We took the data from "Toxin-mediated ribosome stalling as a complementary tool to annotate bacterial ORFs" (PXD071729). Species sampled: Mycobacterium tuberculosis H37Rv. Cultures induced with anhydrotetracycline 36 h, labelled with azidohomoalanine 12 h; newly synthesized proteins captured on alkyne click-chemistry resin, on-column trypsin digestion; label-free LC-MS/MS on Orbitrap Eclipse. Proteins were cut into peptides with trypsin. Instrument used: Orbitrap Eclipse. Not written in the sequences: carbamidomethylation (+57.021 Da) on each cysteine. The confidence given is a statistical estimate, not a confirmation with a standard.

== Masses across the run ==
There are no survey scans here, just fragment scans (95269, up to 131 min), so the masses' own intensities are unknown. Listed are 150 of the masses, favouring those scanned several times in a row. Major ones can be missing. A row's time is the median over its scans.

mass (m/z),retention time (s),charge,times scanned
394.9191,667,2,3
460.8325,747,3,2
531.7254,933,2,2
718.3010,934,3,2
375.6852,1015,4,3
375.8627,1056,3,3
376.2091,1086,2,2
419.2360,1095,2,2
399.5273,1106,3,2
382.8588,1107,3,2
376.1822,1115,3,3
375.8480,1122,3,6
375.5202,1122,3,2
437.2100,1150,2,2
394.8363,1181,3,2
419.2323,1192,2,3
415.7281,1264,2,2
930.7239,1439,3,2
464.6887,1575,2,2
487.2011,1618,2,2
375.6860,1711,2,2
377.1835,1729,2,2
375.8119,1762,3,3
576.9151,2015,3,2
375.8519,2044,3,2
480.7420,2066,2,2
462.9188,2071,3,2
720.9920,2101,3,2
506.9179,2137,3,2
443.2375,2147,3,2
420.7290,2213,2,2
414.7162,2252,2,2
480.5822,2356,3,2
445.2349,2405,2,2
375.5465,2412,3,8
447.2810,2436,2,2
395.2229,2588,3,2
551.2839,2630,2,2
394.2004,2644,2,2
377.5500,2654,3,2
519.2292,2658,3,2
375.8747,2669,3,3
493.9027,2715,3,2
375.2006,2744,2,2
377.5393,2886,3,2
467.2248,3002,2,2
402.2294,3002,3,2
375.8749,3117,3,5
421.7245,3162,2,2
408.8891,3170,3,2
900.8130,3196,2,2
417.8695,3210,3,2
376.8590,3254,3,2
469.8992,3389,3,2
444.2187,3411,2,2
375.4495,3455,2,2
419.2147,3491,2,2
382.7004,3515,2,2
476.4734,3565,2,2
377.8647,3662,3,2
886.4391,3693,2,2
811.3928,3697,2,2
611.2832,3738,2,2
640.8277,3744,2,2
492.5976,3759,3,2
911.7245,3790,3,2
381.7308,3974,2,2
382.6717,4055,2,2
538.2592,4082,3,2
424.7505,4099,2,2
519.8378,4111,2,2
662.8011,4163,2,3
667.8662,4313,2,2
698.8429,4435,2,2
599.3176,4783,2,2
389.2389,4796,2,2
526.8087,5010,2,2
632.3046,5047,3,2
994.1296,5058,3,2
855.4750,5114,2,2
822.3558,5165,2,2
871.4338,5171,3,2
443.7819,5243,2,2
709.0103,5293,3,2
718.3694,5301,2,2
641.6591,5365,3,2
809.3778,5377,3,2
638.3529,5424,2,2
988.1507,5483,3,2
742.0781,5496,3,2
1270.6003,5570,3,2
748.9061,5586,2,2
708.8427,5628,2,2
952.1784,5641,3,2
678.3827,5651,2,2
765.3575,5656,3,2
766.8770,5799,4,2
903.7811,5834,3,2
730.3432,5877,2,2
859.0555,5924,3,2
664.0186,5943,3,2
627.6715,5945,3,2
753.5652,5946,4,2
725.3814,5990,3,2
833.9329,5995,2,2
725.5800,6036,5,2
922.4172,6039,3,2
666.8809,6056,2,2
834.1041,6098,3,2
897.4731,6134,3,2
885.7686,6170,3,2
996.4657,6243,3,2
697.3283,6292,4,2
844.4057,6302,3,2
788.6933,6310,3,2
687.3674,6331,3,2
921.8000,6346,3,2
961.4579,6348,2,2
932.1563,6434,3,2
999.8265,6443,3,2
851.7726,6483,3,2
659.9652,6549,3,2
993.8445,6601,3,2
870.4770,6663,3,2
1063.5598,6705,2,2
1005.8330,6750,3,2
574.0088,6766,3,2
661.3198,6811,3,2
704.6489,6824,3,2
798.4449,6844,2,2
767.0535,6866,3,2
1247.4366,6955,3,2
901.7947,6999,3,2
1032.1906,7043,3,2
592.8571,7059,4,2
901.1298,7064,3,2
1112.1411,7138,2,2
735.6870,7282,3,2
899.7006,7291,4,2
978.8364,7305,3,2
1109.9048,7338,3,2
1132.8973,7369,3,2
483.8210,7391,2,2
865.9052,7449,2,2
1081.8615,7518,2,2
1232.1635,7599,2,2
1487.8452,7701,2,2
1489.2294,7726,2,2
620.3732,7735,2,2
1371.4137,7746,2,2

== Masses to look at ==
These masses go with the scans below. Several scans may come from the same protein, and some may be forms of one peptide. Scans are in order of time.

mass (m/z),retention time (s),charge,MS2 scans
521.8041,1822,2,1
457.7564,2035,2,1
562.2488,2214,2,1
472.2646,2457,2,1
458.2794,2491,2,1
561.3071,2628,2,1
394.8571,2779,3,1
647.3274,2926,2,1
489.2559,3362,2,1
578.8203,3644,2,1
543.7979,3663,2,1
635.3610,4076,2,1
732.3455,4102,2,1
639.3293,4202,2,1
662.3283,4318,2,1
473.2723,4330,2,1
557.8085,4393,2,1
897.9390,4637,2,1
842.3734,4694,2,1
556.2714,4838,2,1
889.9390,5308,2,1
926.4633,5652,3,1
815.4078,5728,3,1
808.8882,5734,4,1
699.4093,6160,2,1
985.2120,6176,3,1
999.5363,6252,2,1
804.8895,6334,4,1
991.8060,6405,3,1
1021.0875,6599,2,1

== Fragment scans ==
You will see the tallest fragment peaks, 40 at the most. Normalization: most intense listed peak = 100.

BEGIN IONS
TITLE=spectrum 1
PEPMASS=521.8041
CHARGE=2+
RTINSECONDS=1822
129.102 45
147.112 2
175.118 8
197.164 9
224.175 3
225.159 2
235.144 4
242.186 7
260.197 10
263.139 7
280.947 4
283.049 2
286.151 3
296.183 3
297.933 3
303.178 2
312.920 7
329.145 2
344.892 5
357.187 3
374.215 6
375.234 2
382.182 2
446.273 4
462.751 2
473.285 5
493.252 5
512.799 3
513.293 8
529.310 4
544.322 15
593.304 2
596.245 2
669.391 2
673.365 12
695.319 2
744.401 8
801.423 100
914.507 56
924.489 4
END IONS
Identified fragments:
175.118,y1
224.175,b2-H2O
225.159,b2-NH3
242.186,b2
286.151,y2-NH3
303.178,y2
329.145,int GAEA
357.187,y3-NH3
374.215,y3
473.285,y4
512.799,prec-H2O++
513.293,prec-NH3++
544.322,y5
669.391,b7
673.365,y6
744.401,y7
801.423,y8
914.507,y9
Putative peptide: KLGAEAVAQR
Certainty: 0.99
Probably co-isolated: GSGHQEVATTM[Oxidation]ATVR, 3+, precursor 520.92. Ions: y3 375.234, y4 446.273, y5 593.304, b6 596.245

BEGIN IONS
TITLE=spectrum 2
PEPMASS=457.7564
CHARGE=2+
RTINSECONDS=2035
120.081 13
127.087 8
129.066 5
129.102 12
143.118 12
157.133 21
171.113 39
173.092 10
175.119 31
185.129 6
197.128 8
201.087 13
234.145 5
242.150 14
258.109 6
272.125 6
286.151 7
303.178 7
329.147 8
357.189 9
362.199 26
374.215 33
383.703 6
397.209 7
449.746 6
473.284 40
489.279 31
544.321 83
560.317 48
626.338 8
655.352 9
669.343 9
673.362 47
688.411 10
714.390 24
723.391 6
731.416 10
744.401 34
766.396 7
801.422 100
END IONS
Compared with scan 1, this peptide measures about 128.10 Da lighter. Recurring here: that scan's y1, y2, y3, y4, y5, y6, y7 and y8.
Identified fragments:
129.066,int GA
143.118,a2
171.113,b2
173.092,int AE-CO
175.119,y1
201.087,int AE
242.150,b3
258.109,int GAE
272.125,int AEA
286.151,y2-NH3
303.178,y2
329.147,int GAEA
357.189,y3-NH3
374.215,y3
473.284,y4
544.321,y5
655.352,y6-H2O
673.362,y6
744.401,y7
801.422,y8
Putative peptide: LGAEAVAQR
Certainty: 0.99

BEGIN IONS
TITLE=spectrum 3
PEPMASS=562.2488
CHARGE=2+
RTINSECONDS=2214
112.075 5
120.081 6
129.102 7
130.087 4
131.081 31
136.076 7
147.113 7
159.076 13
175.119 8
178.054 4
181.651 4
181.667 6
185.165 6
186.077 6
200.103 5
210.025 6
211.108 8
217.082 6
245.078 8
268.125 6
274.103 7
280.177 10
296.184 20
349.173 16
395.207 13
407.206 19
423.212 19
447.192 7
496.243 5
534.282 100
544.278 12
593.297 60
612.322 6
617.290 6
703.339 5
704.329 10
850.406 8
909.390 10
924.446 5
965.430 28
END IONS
Identified fragments:
120.081,imm. F
129.102,y1-H2O
130.087,y1-NH3
131.081,a2
147.113,y1
159.076,b2
274.103,b3
349.173,y3
447.192,int PFSD
496.243,y4
593.297,y5
703.339,y6-H2O
704.329,y6-NH3
850.406,y7
965.430,y8
Putative peptide: SADEQPFSDK
Certainty: 0.99

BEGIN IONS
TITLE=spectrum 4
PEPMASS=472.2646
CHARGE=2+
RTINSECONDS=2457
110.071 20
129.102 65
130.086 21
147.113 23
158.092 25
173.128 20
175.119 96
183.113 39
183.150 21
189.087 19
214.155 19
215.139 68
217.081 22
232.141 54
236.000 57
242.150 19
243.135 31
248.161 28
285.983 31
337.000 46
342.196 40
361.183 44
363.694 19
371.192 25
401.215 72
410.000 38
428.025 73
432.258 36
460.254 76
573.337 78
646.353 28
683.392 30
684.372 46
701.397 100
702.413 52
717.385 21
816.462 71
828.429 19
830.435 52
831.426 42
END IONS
Identified fragments:
158.092,y1-NH3
175.119,y1
214.155,int QI-CO
215.139,a2
232.141,y2
242.150,int QI
243.135,b2
342.196,y6-H2O++
361.183,y3
371.192,b3
460.254,y4
573.337,y5
683.392,y6-H2O
684.372,y6-NH3
701.397,y6
830.435,y7
Putative peptide: IEQIVEGR
Certainty: 0.99

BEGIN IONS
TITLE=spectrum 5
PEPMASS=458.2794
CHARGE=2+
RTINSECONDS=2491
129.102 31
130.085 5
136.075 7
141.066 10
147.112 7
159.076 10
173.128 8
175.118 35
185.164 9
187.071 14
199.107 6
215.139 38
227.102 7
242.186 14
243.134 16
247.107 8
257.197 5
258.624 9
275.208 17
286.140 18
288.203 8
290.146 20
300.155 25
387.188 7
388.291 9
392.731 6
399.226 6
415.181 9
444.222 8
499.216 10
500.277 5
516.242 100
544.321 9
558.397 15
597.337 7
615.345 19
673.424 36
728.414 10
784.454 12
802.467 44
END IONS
Identified fragments:
129.102,y1-H2O
130.085,y1-NH3
147.112,y1
215.139,a2
243.134,b2
257.197,y2-H2O
275.208,y2
286.140,int DGL
387.188,a4
388.291,y3
392.731,y7-H2O++
399.226,int DGLL
415.181,b4
558.397,y5
673.424,y6
784.454,y7-H2O
802.467,y7
Putative peptide: IEDGLLKK
Certainty: 0.99

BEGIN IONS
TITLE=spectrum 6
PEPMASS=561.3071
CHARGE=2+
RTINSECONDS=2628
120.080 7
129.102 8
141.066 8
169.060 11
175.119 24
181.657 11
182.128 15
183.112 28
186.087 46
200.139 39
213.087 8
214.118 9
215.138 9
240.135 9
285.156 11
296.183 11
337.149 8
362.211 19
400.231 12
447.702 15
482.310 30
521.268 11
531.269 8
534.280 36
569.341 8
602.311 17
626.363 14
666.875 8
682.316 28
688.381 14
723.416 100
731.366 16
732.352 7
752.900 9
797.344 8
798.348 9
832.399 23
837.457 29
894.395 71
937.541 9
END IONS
Identified fragments:
169.060,b2-NH3
175.119,y1
186.087,b2
285.156,b3
362.211,y7++
482.310,y4
569.341,y5
626.363,y6
723.416,y7
837.457,y8
Putative peptide: ANVNPGSPPLR
Certainty: 0.99
Probably co-isolated: SAMTEAMPQR, 2+, precursor 561.26. Ions: y3 400.231, y4 531.269, y5 602.311, y7 832.399

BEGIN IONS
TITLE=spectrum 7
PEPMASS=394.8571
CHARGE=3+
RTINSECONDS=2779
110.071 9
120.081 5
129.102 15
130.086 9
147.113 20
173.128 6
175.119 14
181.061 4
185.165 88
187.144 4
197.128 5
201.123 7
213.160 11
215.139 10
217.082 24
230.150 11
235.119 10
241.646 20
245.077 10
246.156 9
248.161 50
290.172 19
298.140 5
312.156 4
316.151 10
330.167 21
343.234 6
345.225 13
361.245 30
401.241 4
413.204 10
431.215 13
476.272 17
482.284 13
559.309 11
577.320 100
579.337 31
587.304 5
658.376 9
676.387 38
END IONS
Identified fragments:
110.071,imm. H
175.119,y1
241.646,y4++
246.156,y2
290.172,y5++
345.225,y3
482.284,y4
579.337,y5
Putative peptide: MDELDPHVAR
Certainty: 0.99
Probably co-isolated: LVTDLTK, 2+, precursor 395.24. Ions: y1 147.113, b2 213.160, y2 248.161, y3 361.245, y4 476.272, y5 577.320, y6 676.387

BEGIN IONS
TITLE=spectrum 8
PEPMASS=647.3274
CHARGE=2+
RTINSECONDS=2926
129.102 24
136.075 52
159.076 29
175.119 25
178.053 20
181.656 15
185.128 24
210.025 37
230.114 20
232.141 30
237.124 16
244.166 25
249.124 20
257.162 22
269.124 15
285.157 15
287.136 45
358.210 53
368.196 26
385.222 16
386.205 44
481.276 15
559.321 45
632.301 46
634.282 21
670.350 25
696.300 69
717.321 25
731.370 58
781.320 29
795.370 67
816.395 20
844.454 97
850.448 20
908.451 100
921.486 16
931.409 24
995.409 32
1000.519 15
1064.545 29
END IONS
Identified fragments:
159.076,b2
175.119,y1
230.114,b3
232.141,y2
269.124,b4-H2O
285.157,int GAGV
287.136,b4
358.210,a5
368.196,b5-H2O
386.205,b5
481.276,b6-H2O
632.301,y6-CH4SO
696.300,y6
731.370,y7-CH4SO
795.370,y7
844.454,y8-CH4SO
908.451,y8
1064.545,y10
Putative peptide: TGAGVLVTM[Oxidation]TDGR
Certainty: 0.99

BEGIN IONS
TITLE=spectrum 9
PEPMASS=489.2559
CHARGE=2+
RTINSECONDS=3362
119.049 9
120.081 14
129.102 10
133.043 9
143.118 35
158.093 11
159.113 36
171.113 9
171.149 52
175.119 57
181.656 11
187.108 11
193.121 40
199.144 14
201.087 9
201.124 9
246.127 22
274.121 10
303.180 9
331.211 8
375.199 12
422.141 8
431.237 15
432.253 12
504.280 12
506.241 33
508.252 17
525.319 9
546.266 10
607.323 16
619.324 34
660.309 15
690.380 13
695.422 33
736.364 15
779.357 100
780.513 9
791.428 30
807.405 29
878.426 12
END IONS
Identified fragments:
120.081,imm. F
143.118,a2
158.093,y1-NH3
171.113,b2
175.119,y1
508.252,y4
607.323,y5
736.364,y6
807.405,y7
Putative peptide: AVAEVFADR
Certainty: 0.99
Probably co-isolated: VVCLMAER, 2+, precursor 489.25. Ions: b2 199.144, y3 375.199, y4 506.241, y5 619.324, y6 779.357, y7 878.426

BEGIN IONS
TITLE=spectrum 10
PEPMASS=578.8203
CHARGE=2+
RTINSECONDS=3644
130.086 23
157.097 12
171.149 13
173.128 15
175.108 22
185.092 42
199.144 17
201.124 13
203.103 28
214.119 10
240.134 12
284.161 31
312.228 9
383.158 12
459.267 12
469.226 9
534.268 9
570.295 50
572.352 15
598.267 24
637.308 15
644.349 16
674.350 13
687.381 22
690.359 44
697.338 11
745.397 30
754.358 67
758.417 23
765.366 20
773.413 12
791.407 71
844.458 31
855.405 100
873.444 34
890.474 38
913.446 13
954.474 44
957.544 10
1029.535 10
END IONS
Identified fragments:
214.119,b2
570.295,prec-NH3++
674.350,y6
773.413,y7
844.458,y8
Putative peptide: VNVAVVAEAER
Certainty: 0.90
Probably co-isolated: QGVDADINGLR, 2+, precursor 579.30. Ions: y4 459.267, y5 572.352, y6 687.381, y7 758.417, y8 873.444, y10 1029.535

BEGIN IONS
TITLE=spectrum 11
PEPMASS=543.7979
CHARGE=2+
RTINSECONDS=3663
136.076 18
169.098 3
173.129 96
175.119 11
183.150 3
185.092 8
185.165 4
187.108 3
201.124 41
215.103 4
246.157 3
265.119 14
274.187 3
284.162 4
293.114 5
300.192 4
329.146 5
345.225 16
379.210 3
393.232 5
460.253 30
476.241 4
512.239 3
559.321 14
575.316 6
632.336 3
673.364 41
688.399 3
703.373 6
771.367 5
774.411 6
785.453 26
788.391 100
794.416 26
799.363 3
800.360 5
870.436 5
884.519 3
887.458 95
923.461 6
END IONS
Identified fragments:
175.119,y1
632.336,y6
703.373,y7
774.411,y8
Putative peptide: AGALAAAIDGTR
Certainty: 0.90
Probably co-isolated: SLVDNVDAVR, 2+, precursor 544.29. Ions: b2 201.124, y2 274.187, b3 300.192, y3 345.225, y4 460.253, y5 559.321, y6 673.364, y7 788.391, y8 887.458

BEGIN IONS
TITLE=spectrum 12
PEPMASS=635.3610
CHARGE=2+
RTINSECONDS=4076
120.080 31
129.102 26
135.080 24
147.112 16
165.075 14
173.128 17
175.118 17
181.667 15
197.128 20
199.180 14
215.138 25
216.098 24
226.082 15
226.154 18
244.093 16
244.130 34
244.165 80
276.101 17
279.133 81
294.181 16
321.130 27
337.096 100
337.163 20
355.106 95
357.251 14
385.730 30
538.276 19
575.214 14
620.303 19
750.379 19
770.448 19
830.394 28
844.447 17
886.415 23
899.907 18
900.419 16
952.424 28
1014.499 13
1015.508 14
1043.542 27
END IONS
Identified fragments:
175.118,y1
199.180,a2
844.447,y8
1043.542,y10
Putative peptide: LLAQADVVVADR
Certainty: 0.90

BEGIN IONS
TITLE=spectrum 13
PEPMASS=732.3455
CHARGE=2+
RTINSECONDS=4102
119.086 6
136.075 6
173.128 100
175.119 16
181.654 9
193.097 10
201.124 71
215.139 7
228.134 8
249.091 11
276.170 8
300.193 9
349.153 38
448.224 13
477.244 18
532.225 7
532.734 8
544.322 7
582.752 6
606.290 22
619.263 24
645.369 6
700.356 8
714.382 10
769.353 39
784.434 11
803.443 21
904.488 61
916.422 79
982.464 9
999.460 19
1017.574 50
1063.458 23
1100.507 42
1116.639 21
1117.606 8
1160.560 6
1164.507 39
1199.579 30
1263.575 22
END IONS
Identified fragments:
136.075,imm. Y
173.128,a2
175.119,y1
201.124,b2
249.091,int TM[Oxidation]
276.170,y2
300.193,b3
477.244,y4
532.225,y8++
582.752,y9++
606.290,y5
769.353,y6
916.422,y7
999.460,y8-CH4SO
1063.458,y8
1100.507,y9-CH4SO
1164.507,y9
1199.579,y10-CH4SO
1263.575,y10
Putative peptide: TVVTM[Oxidation]FYENSTR
Certainty: 0.99
Probably co-isolated: GYQVITASTGAGALR, 2+, precursor 732.89. Ions: b3 349.153, b4 448.224, y6 544.322, y7 645.369, y9 803.443, y10 904.488, y11 1017.574, y12 1116.639

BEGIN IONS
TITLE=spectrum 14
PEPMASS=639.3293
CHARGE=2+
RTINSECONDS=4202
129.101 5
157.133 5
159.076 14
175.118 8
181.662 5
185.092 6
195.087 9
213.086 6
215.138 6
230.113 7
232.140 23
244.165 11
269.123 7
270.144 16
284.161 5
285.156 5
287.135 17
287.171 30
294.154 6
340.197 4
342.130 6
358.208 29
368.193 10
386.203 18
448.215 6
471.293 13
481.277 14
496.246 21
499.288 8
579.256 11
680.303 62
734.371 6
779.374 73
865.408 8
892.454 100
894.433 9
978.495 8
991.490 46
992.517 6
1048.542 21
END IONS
Compared with scan 8, the neutral mass is about 16.00 Da lighter. The peaks in common include that scan's b2, b3, b4, b5, y1 and y2. Moved by the same mass: scan 8's y6 to 680.303, y7 to 779.374, y8 to 892.454, y10 to 1048.542.
Identified fragments:
159.076,b2
175.118,y1
230.113,b3
232.140,y2
269.123,b4-H2O
285.156,int GAGV
287.135,b4
358.208,a5
368.193,b5-H2O
386.203,b5
448.215,y4
471.293,a6
481.277,b6-H2O
499.288,b6
579.256,y5
680.303,y6
779.374,y7
892.454,y8
1048.542,y10
Putative peptide: TGAGVLVTMTDGR
Certainty: 0.99

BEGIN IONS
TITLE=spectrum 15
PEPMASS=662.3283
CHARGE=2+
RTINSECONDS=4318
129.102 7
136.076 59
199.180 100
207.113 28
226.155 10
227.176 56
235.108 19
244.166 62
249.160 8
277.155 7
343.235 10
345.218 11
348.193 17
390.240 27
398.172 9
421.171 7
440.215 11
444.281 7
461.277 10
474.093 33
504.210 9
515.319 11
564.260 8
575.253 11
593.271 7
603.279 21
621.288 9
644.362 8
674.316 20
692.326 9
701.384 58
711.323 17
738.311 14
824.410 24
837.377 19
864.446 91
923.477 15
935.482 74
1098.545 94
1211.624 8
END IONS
Identified fragments:
564.260,y5
711.323,y6
824.410,y7
923.477,y8
Putative peptide: GNTQVLFSNMGR
Certainty: 0.90
Probably co-isolated: LLYAYGEATVPK, 2+, precursor 662.86. Ions: b2 227.176, y2 244.166, y3 343.235, b3 390.240, y4 444.281, b4 461.277, y5 515.319, y6 644.362, y7 701.384, y8 864.446, y9 935.482, y10 1098.545, y11 1211.624

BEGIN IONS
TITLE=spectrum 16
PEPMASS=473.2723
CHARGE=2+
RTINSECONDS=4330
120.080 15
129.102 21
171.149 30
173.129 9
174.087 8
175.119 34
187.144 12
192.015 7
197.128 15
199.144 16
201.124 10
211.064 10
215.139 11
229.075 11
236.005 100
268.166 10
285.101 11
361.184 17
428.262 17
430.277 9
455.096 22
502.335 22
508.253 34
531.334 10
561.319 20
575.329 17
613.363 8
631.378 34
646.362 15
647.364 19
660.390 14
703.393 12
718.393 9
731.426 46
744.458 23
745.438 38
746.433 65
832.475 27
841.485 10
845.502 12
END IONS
Identified fragments:
174.087,a2
175.119,y1
502.335,y4
613.363,y5-H2O
631.378,y5
744.458,y6
Putative peptide: NSLETLIR
Certainty: 0.99

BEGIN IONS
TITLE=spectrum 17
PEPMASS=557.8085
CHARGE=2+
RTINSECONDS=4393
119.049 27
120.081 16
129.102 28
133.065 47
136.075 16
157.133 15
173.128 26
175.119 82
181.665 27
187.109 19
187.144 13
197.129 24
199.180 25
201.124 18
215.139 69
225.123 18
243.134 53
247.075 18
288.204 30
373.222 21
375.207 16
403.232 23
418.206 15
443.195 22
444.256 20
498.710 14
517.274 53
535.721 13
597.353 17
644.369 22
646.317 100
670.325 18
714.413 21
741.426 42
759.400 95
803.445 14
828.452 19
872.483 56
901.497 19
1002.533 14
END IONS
Identified fragments:
175.119,y1
215.139,a2
225.123,b2-H2O
243.134,b2
418.206,y3
517.274,y4
646.317,y5
759.400,y6
872.483,y7
Putative peptide: ELLLEVQDR
Certainty: 0.99

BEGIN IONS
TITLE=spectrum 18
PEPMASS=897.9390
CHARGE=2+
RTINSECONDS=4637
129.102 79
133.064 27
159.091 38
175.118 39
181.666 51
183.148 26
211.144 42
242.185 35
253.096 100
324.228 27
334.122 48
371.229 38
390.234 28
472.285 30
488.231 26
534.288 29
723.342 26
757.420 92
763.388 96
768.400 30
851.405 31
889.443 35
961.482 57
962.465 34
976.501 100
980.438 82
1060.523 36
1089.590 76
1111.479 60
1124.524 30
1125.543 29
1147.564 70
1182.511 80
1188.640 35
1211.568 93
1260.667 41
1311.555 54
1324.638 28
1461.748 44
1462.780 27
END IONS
Identified fragments:
129.102,y1-H2O
159.091,imm. W
334.122,b2
390.234,y4
534.288,y6
763.388,y9
976.501,y11
1089.590,y12
1188.640,y13
1461.748,y16
Putative peptide: WM[Oxidation]SADVINVSAAGSSVGK
Certainty: 0.75
Competing matches: W[Oxidation]MSADVINVSAAGSSVGK (0.15)
Localization is not certain.
Probably co-isolated: LKELEAMEQTGGFEGR, 2+, precursor 897.94. Ions: y1 175.118, b2 242.185, b3 371.229, y7 723.342, y9 980.438, y10 1111.479, y11 1182.511, y12 1311.555

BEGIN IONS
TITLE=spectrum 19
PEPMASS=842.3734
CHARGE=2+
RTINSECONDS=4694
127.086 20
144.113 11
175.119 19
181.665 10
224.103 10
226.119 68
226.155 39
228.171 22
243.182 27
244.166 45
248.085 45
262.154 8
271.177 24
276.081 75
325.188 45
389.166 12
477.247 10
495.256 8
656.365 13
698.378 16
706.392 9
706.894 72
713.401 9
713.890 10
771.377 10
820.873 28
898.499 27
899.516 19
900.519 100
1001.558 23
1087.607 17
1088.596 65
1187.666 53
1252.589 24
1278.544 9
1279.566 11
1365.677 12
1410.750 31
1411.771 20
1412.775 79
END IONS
Identified fragments: none
Putative peptide: unknown

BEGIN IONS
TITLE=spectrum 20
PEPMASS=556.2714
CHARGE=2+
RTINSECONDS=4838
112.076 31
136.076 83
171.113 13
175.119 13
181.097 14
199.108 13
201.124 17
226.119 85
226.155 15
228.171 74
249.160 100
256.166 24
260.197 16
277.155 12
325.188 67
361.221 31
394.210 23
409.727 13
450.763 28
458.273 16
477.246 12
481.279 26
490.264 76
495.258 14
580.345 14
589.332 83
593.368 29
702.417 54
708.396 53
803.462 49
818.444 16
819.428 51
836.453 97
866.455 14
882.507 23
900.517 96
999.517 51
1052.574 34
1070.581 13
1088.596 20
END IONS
Identified fragments:
175.119,y1
361.221,y3
458.273,y4
866.455,y8
Putative peptide: MNGGFFPSVR
Certainty: 0.90

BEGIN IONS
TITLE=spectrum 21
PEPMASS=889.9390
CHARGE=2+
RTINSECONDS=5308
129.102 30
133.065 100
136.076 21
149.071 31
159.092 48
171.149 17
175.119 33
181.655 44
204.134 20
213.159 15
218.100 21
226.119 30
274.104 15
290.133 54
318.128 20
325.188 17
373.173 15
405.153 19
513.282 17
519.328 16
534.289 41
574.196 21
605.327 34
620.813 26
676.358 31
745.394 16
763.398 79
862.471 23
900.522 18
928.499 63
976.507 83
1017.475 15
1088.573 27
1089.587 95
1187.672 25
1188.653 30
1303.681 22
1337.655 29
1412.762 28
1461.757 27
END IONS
Identified fragments:
129.102,y1-H2O
159.092,imm. W
204.134,y2
213.159,int VI
274.104,int SAD
290.133,a2
318.128,b2
373.173,int SADV
405.153,b3
534.289,y6
605.327,y7
676.358,y8
745.394,y9-H2O
763.398,y9
862.471,y10
976.507,y11
1089.587,y12
1188.653,y13
1303.681,y14
1461.757,y16
Putative peptide: WMSADVINVSAAGSSVGK
Certainty: 0.99

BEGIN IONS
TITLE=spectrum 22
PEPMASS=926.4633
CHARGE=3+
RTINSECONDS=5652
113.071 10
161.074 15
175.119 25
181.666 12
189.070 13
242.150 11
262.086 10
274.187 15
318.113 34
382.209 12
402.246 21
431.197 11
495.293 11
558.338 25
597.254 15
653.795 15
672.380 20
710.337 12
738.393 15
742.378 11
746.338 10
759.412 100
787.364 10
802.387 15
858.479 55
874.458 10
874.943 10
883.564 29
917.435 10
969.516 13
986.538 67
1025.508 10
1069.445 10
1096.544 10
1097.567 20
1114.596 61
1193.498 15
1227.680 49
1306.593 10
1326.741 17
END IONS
Identified fragments:
161.074,a2
175.119,y1
189.070,b2
242.150,int LQ
274.187,y2
318.113,b3
402.246,y3
431.197,b4
558.338,y5
672.380,y6
742.378,y7-NH3
759.412,y7
787.364,b8-H2O
858.479,y8
969.516,y9-NH3
986.538,y9
1097.567,y10-NH3
1114.596,y10
1227.680,y11
1326.741,y12
Putative peptide: GMEITSSVADSSQSAVLQQVSNGVQVR
Certainty: 0.99

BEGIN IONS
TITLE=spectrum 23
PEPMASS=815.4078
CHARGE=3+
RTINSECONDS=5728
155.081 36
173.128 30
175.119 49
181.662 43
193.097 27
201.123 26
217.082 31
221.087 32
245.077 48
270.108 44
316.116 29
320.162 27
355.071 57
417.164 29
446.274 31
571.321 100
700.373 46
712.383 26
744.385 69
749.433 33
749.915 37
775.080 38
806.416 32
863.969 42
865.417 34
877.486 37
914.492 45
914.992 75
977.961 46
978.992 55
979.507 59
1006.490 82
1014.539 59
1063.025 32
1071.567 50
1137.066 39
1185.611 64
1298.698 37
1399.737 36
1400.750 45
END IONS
Identified fragments:
155.081,b2-H2O
173.128,int TV-CO
175.119,y1
201.123,int TV
217.082,int TD
245.077,int DE
270.108,b3-H2O
316.116,int DEA
417.164,b4
446.274,y4
700.373,y12++
749.433,y6
749.915,y13++
863.969,y15++
877.486,y7
914.492,y16++
914.992,y16++ 13C
978.992,y17++
1014.539,y8
1071.567,y9
1185.611,y10
1298.698,y11
1399.737,y12
1400.750,y12 13C
Putative peptide: ATDEAETVEVTINGHQW[Trp->Kynurenin]LTGLR
Certainty: 0.85

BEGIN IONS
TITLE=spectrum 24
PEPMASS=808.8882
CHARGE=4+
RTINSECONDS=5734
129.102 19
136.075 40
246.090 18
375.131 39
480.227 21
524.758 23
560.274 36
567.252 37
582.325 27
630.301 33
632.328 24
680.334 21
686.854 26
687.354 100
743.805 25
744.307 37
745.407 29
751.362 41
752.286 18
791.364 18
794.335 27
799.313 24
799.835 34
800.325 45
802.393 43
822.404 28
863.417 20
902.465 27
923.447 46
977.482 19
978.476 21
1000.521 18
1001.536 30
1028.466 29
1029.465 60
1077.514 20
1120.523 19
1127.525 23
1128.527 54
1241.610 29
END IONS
Identified fragments:
136.075,imm. Y
480.227,y4
524.758,b10++
560.274,b11++
567.252,y5
630.301,b13-H2O++
680.334,y6
751.362,y7
822.404,y8
923.447,y9
977.482,b9
978.476,y19++
1128.527,y23++
Putative peptide: VNEALHNAQAAASAYNDAAGEQLTAALSAM[Oxidation]SR
Certainty: 0.90

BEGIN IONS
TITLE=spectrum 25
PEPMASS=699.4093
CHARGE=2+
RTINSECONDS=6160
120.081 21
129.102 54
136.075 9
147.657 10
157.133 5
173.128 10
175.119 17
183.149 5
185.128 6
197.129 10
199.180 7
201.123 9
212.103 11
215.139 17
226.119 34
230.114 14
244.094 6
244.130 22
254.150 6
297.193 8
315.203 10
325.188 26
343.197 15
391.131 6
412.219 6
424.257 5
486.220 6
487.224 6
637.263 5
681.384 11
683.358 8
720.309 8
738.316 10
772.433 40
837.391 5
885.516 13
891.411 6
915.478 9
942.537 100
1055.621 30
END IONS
Identified fragments:
157.133,int AL-CO
173.128,int SL-CO
175.119,y1
185.128,int AL
201.123,int SL
212.103,b3-H2O
230.114,b3
315.203,a4
325.188,b4-H2O
343.197,b4
772.433,y7
885.516,y8
942.537,y9
1055.621,y10
Putative peptide: AASLIGLGQALVER
Certainty: 0.90

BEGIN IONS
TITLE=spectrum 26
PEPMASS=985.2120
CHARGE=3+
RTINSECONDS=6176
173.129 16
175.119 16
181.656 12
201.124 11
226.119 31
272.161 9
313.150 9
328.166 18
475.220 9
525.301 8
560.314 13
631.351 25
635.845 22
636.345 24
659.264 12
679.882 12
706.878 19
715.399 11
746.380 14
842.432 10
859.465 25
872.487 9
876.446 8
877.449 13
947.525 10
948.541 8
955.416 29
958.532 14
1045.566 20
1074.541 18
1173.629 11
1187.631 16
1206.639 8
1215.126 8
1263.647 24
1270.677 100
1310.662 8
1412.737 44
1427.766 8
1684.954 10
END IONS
Identified fragments:
173.129,a2
175.119,y1
201.124,b2
226.119,int PQ
272.161,b3
313.150,int PQS
525.301,b6-H2O
560.314,y6
631.351,y7
635.845,y13++
636.345,y13++ 13C
746.380,y8
842.432,y9-NH3
859.465,y9
947.525,b9
958.532,y10
1045.566,y11
1173.629,b11
1270.677,y13
Putative peptide: TVAATVFTRPEIAAVGVPQSVIDAGSVAAR
Certainty: 0.90

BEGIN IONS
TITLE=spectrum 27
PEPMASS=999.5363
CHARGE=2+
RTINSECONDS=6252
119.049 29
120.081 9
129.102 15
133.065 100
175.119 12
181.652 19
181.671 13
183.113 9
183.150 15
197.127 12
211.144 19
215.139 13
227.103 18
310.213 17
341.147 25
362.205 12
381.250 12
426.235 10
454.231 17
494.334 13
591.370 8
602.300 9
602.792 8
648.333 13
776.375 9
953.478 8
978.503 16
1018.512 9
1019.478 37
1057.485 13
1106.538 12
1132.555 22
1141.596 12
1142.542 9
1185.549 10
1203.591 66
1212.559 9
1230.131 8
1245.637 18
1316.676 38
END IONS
Identified fragments: none
Putative peptide: none found

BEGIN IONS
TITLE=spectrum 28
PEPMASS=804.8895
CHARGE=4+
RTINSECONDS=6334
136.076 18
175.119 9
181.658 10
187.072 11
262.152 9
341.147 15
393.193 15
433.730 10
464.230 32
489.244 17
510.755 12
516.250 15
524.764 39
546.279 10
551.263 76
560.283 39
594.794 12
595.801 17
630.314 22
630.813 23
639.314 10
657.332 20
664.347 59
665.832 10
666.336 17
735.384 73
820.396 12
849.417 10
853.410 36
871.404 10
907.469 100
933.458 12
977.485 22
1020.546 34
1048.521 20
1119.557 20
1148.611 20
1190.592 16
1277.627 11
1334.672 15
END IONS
Against scan 24, this peptide measures about 15.99 Da lighter. Recurring here: that scan's b9, b10++ and b11++. Moved by the same mass: scan 24's y4 to 464.230, y5 to 551.263, y7 to 735.384, y9 to 907.469.
Identified fragments:
136.076,imm. Y
175.119,y1
187.072,int DA
262.152,y2
393.193,y3
464.230,y4
489.244,b9++
516.250,b10-NH3++
524.764,b10++
551.263,y5
560.283,b11++
595.801,b12++
630.314,b13-H2O++
630.813,b13-H2O++ 13C
639.314,b13++
664.347,b6
665.832,b14-H2O++
735.384,y7
849.417,b8
853.410,y17++
907.469,y9
977.485,b9
1020.546,y10
1048.521,b10
1119.557,b11
1148.611,y11
1190.592,b12
1277.627,b13
1334.672,y13
Putative peptide: VNEALHNAQAAASAYNDAAGEQLTAALSAMSR
Certainty: 0.99

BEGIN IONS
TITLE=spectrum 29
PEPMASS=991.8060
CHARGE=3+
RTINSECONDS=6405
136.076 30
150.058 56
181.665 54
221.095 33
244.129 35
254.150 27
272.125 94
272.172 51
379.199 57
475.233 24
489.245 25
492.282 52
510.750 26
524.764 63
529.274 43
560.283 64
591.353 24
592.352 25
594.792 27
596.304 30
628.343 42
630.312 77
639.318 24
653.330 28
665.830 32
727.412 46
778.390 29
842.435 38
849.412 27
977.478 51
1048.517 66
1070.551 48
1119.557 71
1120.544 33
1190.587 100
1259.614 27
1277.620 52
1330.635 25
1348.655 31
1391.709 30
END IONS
Relative to scan 28, this peptide measures about 243.13 Da lighter. Shared peaks include that scan's b9++, b10, b10++, b11, b11++, b12, b13 and b13++. Shifted by that mass: that scan's y3 to 150.058 (y1 here), y4 to 221.095 (y2 here).
Identified fragments:
136.076,imm. Y
150.058,y1
221.095,y2
244.129,int TAA
489.245,b9++
524.764,b10++
560.283,b11++
630.312,b13-H2O++
639.318,b13++
665.830,b14-H2O++
778.390,b7
849.412,b8
977.478,b9
1048.517,b10
1119.557,b11
1190.587,b12
1259.614,b13-H2O
1277.620,b13
1330.635,b14-H2O
1348.655,b14
Putative peptide: VNEALHNAQAAASAYNDAAGEQLTAALSAM
Certainty: 0.90

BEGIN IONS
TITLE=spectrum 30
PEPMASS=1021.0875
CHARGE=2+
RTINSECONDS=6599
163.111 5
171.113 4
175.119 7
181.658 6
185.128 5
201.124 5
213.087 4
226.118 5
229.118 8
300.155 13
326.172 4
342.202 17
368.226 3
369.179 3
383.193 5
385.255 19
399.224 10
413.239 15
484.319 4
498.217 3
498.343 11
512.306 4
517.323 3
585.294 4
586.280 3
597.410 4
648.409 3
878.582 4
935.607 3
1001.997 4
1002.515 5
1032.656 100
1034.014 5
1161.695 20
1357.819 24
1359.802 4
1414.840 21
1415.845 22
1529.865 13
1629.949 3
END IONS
Identified fragments:
171.113,int AV
175.119,y1
185.128,int LA
201.124,a2
226.118,int GPA
229.118,b2
300.155,int DLA
326.172,int PVE
342.202,b3
368.226,y3-NH3
369.179,int VDGP
383.193,int GPVE
385.255,y3
399.224,int DLAV
413.239,b4
498.343,y4
512.306,b5
597.410,y5
878.582,y8
935.607,y9
1032.656,y10
1161.695,y11
1357.819,y13
1414.840,y14
1415.845,y14 13C
1529.865,y15
Putative peptide: LDLAVDGPVEPGPALVLPLR
Certainty: 0.99

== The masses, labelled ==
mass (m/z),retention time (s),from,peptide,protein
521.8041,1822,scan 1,KLGAEAVAQR,espL
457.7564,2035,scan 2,LGAEAVAQR,espL
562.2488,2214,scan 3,SADEQPFSDK,dosT
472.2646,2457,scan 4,IEQIVEGR,dosT
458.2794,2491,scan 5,IEDGLLKK,espL
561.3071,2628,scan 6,ANVNPGSPPLR,dosT
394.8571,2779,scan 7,MDELDPHVAR,espL
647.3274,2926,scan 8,TGAGVLVTM[Oxidation]TDGR,lpdA
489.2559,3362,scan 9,AVAEVFADR,pknK
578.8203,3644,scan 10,VNVAVVAEAER,cysG
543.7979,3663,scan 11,AGALAAAIDGTR,pknK
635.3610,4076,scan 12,LLAQADVVVADR,cysG
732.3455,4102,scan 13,TVVTM[Oxidation]FYENSTR,pyrB
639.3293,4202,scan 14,TGAGVLVTMTDGR,lpdA
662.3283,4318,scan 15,GNTQVLFSNMGR,atsD
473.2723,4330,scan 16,NSLETLIR,pknK
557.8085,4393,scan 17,ELLLEVQDR,dosT
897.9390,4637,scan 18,WM[Oxidation]SADVINVSAAGSSVGK (site uncertain),pyrB
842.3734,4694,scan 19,unknown,-
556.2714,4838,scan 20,MNGGFFPSVR,pyrB
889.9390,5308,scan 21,WMSADVINVSAAGSSVGK,pyrB
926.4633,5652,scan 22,GMEITSSVADSSQSAVLQQVSNGVQVR,pyrB
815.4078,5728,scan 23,ATDEAETVEVTINGHQW[Trp->Kynurenin]LTGLR,espL
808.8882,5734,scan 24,VNEALHNAQAAASAYNDAAGEQLTAALSAM[Oxidation]SR,espL
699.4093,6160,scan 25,AASLIGLGQALVER,nth
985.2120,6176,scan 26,TVAATVFTRPEIAAVGVPQSVIDAGSVAAR,lpdA
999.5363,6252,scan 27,unknown,-
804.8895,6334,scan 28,VNEALHNAQAAASAYNDAAGEQLTAALSAMSR,espL
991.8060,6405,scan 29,VNEALHNAQAAASAYNDAAGEQLTAALSAM,espL
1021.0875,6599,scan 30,LDLAVDGPVEPGPALVLPLR,dosT

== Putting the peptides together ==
- Scans 1, 2, 5, 7, 23, 24, 28 and 29: 7 peptides of ESX-1 secretion-associated protein EspL (espL, P9WJB9). These scans cover residues 3-12 and 38-108 of its 115 residues.
- Scans 3, 4, 6, 17 and 30: 5 peptides of Oxygen sensor histidine kinase response regulator DosT (dosT, P9WGK1). These scans cover residues 7-17, 27-43, 308-327 and 341-350 of its 573 residues.
- Scans 8, 14 and 26: 2 peptides of NAD(P)H dehydrogenase (quinone) (lpdA, P9WHH7). These scans cover residues 252-264 and 351-380 of its 493 residues.
- Scans 9, 11 and 16: 3 peptides of Serine/threonine-protein kinase PknK (pknK, P9WI65). These scans cover residues 109-116, 792-800 and 1048-1059 of its 1110 residues.
- Scans 10 and 12: 2 peptides of uroporphyrinogen-III C-methyltransferase (cysG, I6X5I7). These scans cover residues 84-94 and 182-193 of its 405 residues.
- Scans 13, 18, 20, 21 and 22: 4 peptides of Aspartate carbamoyltransferase catalytic subunit (pyrB, P9WIT7). These scans cover residues 46-57, 68-85, 233-242 and 273-299 of its 319 residues.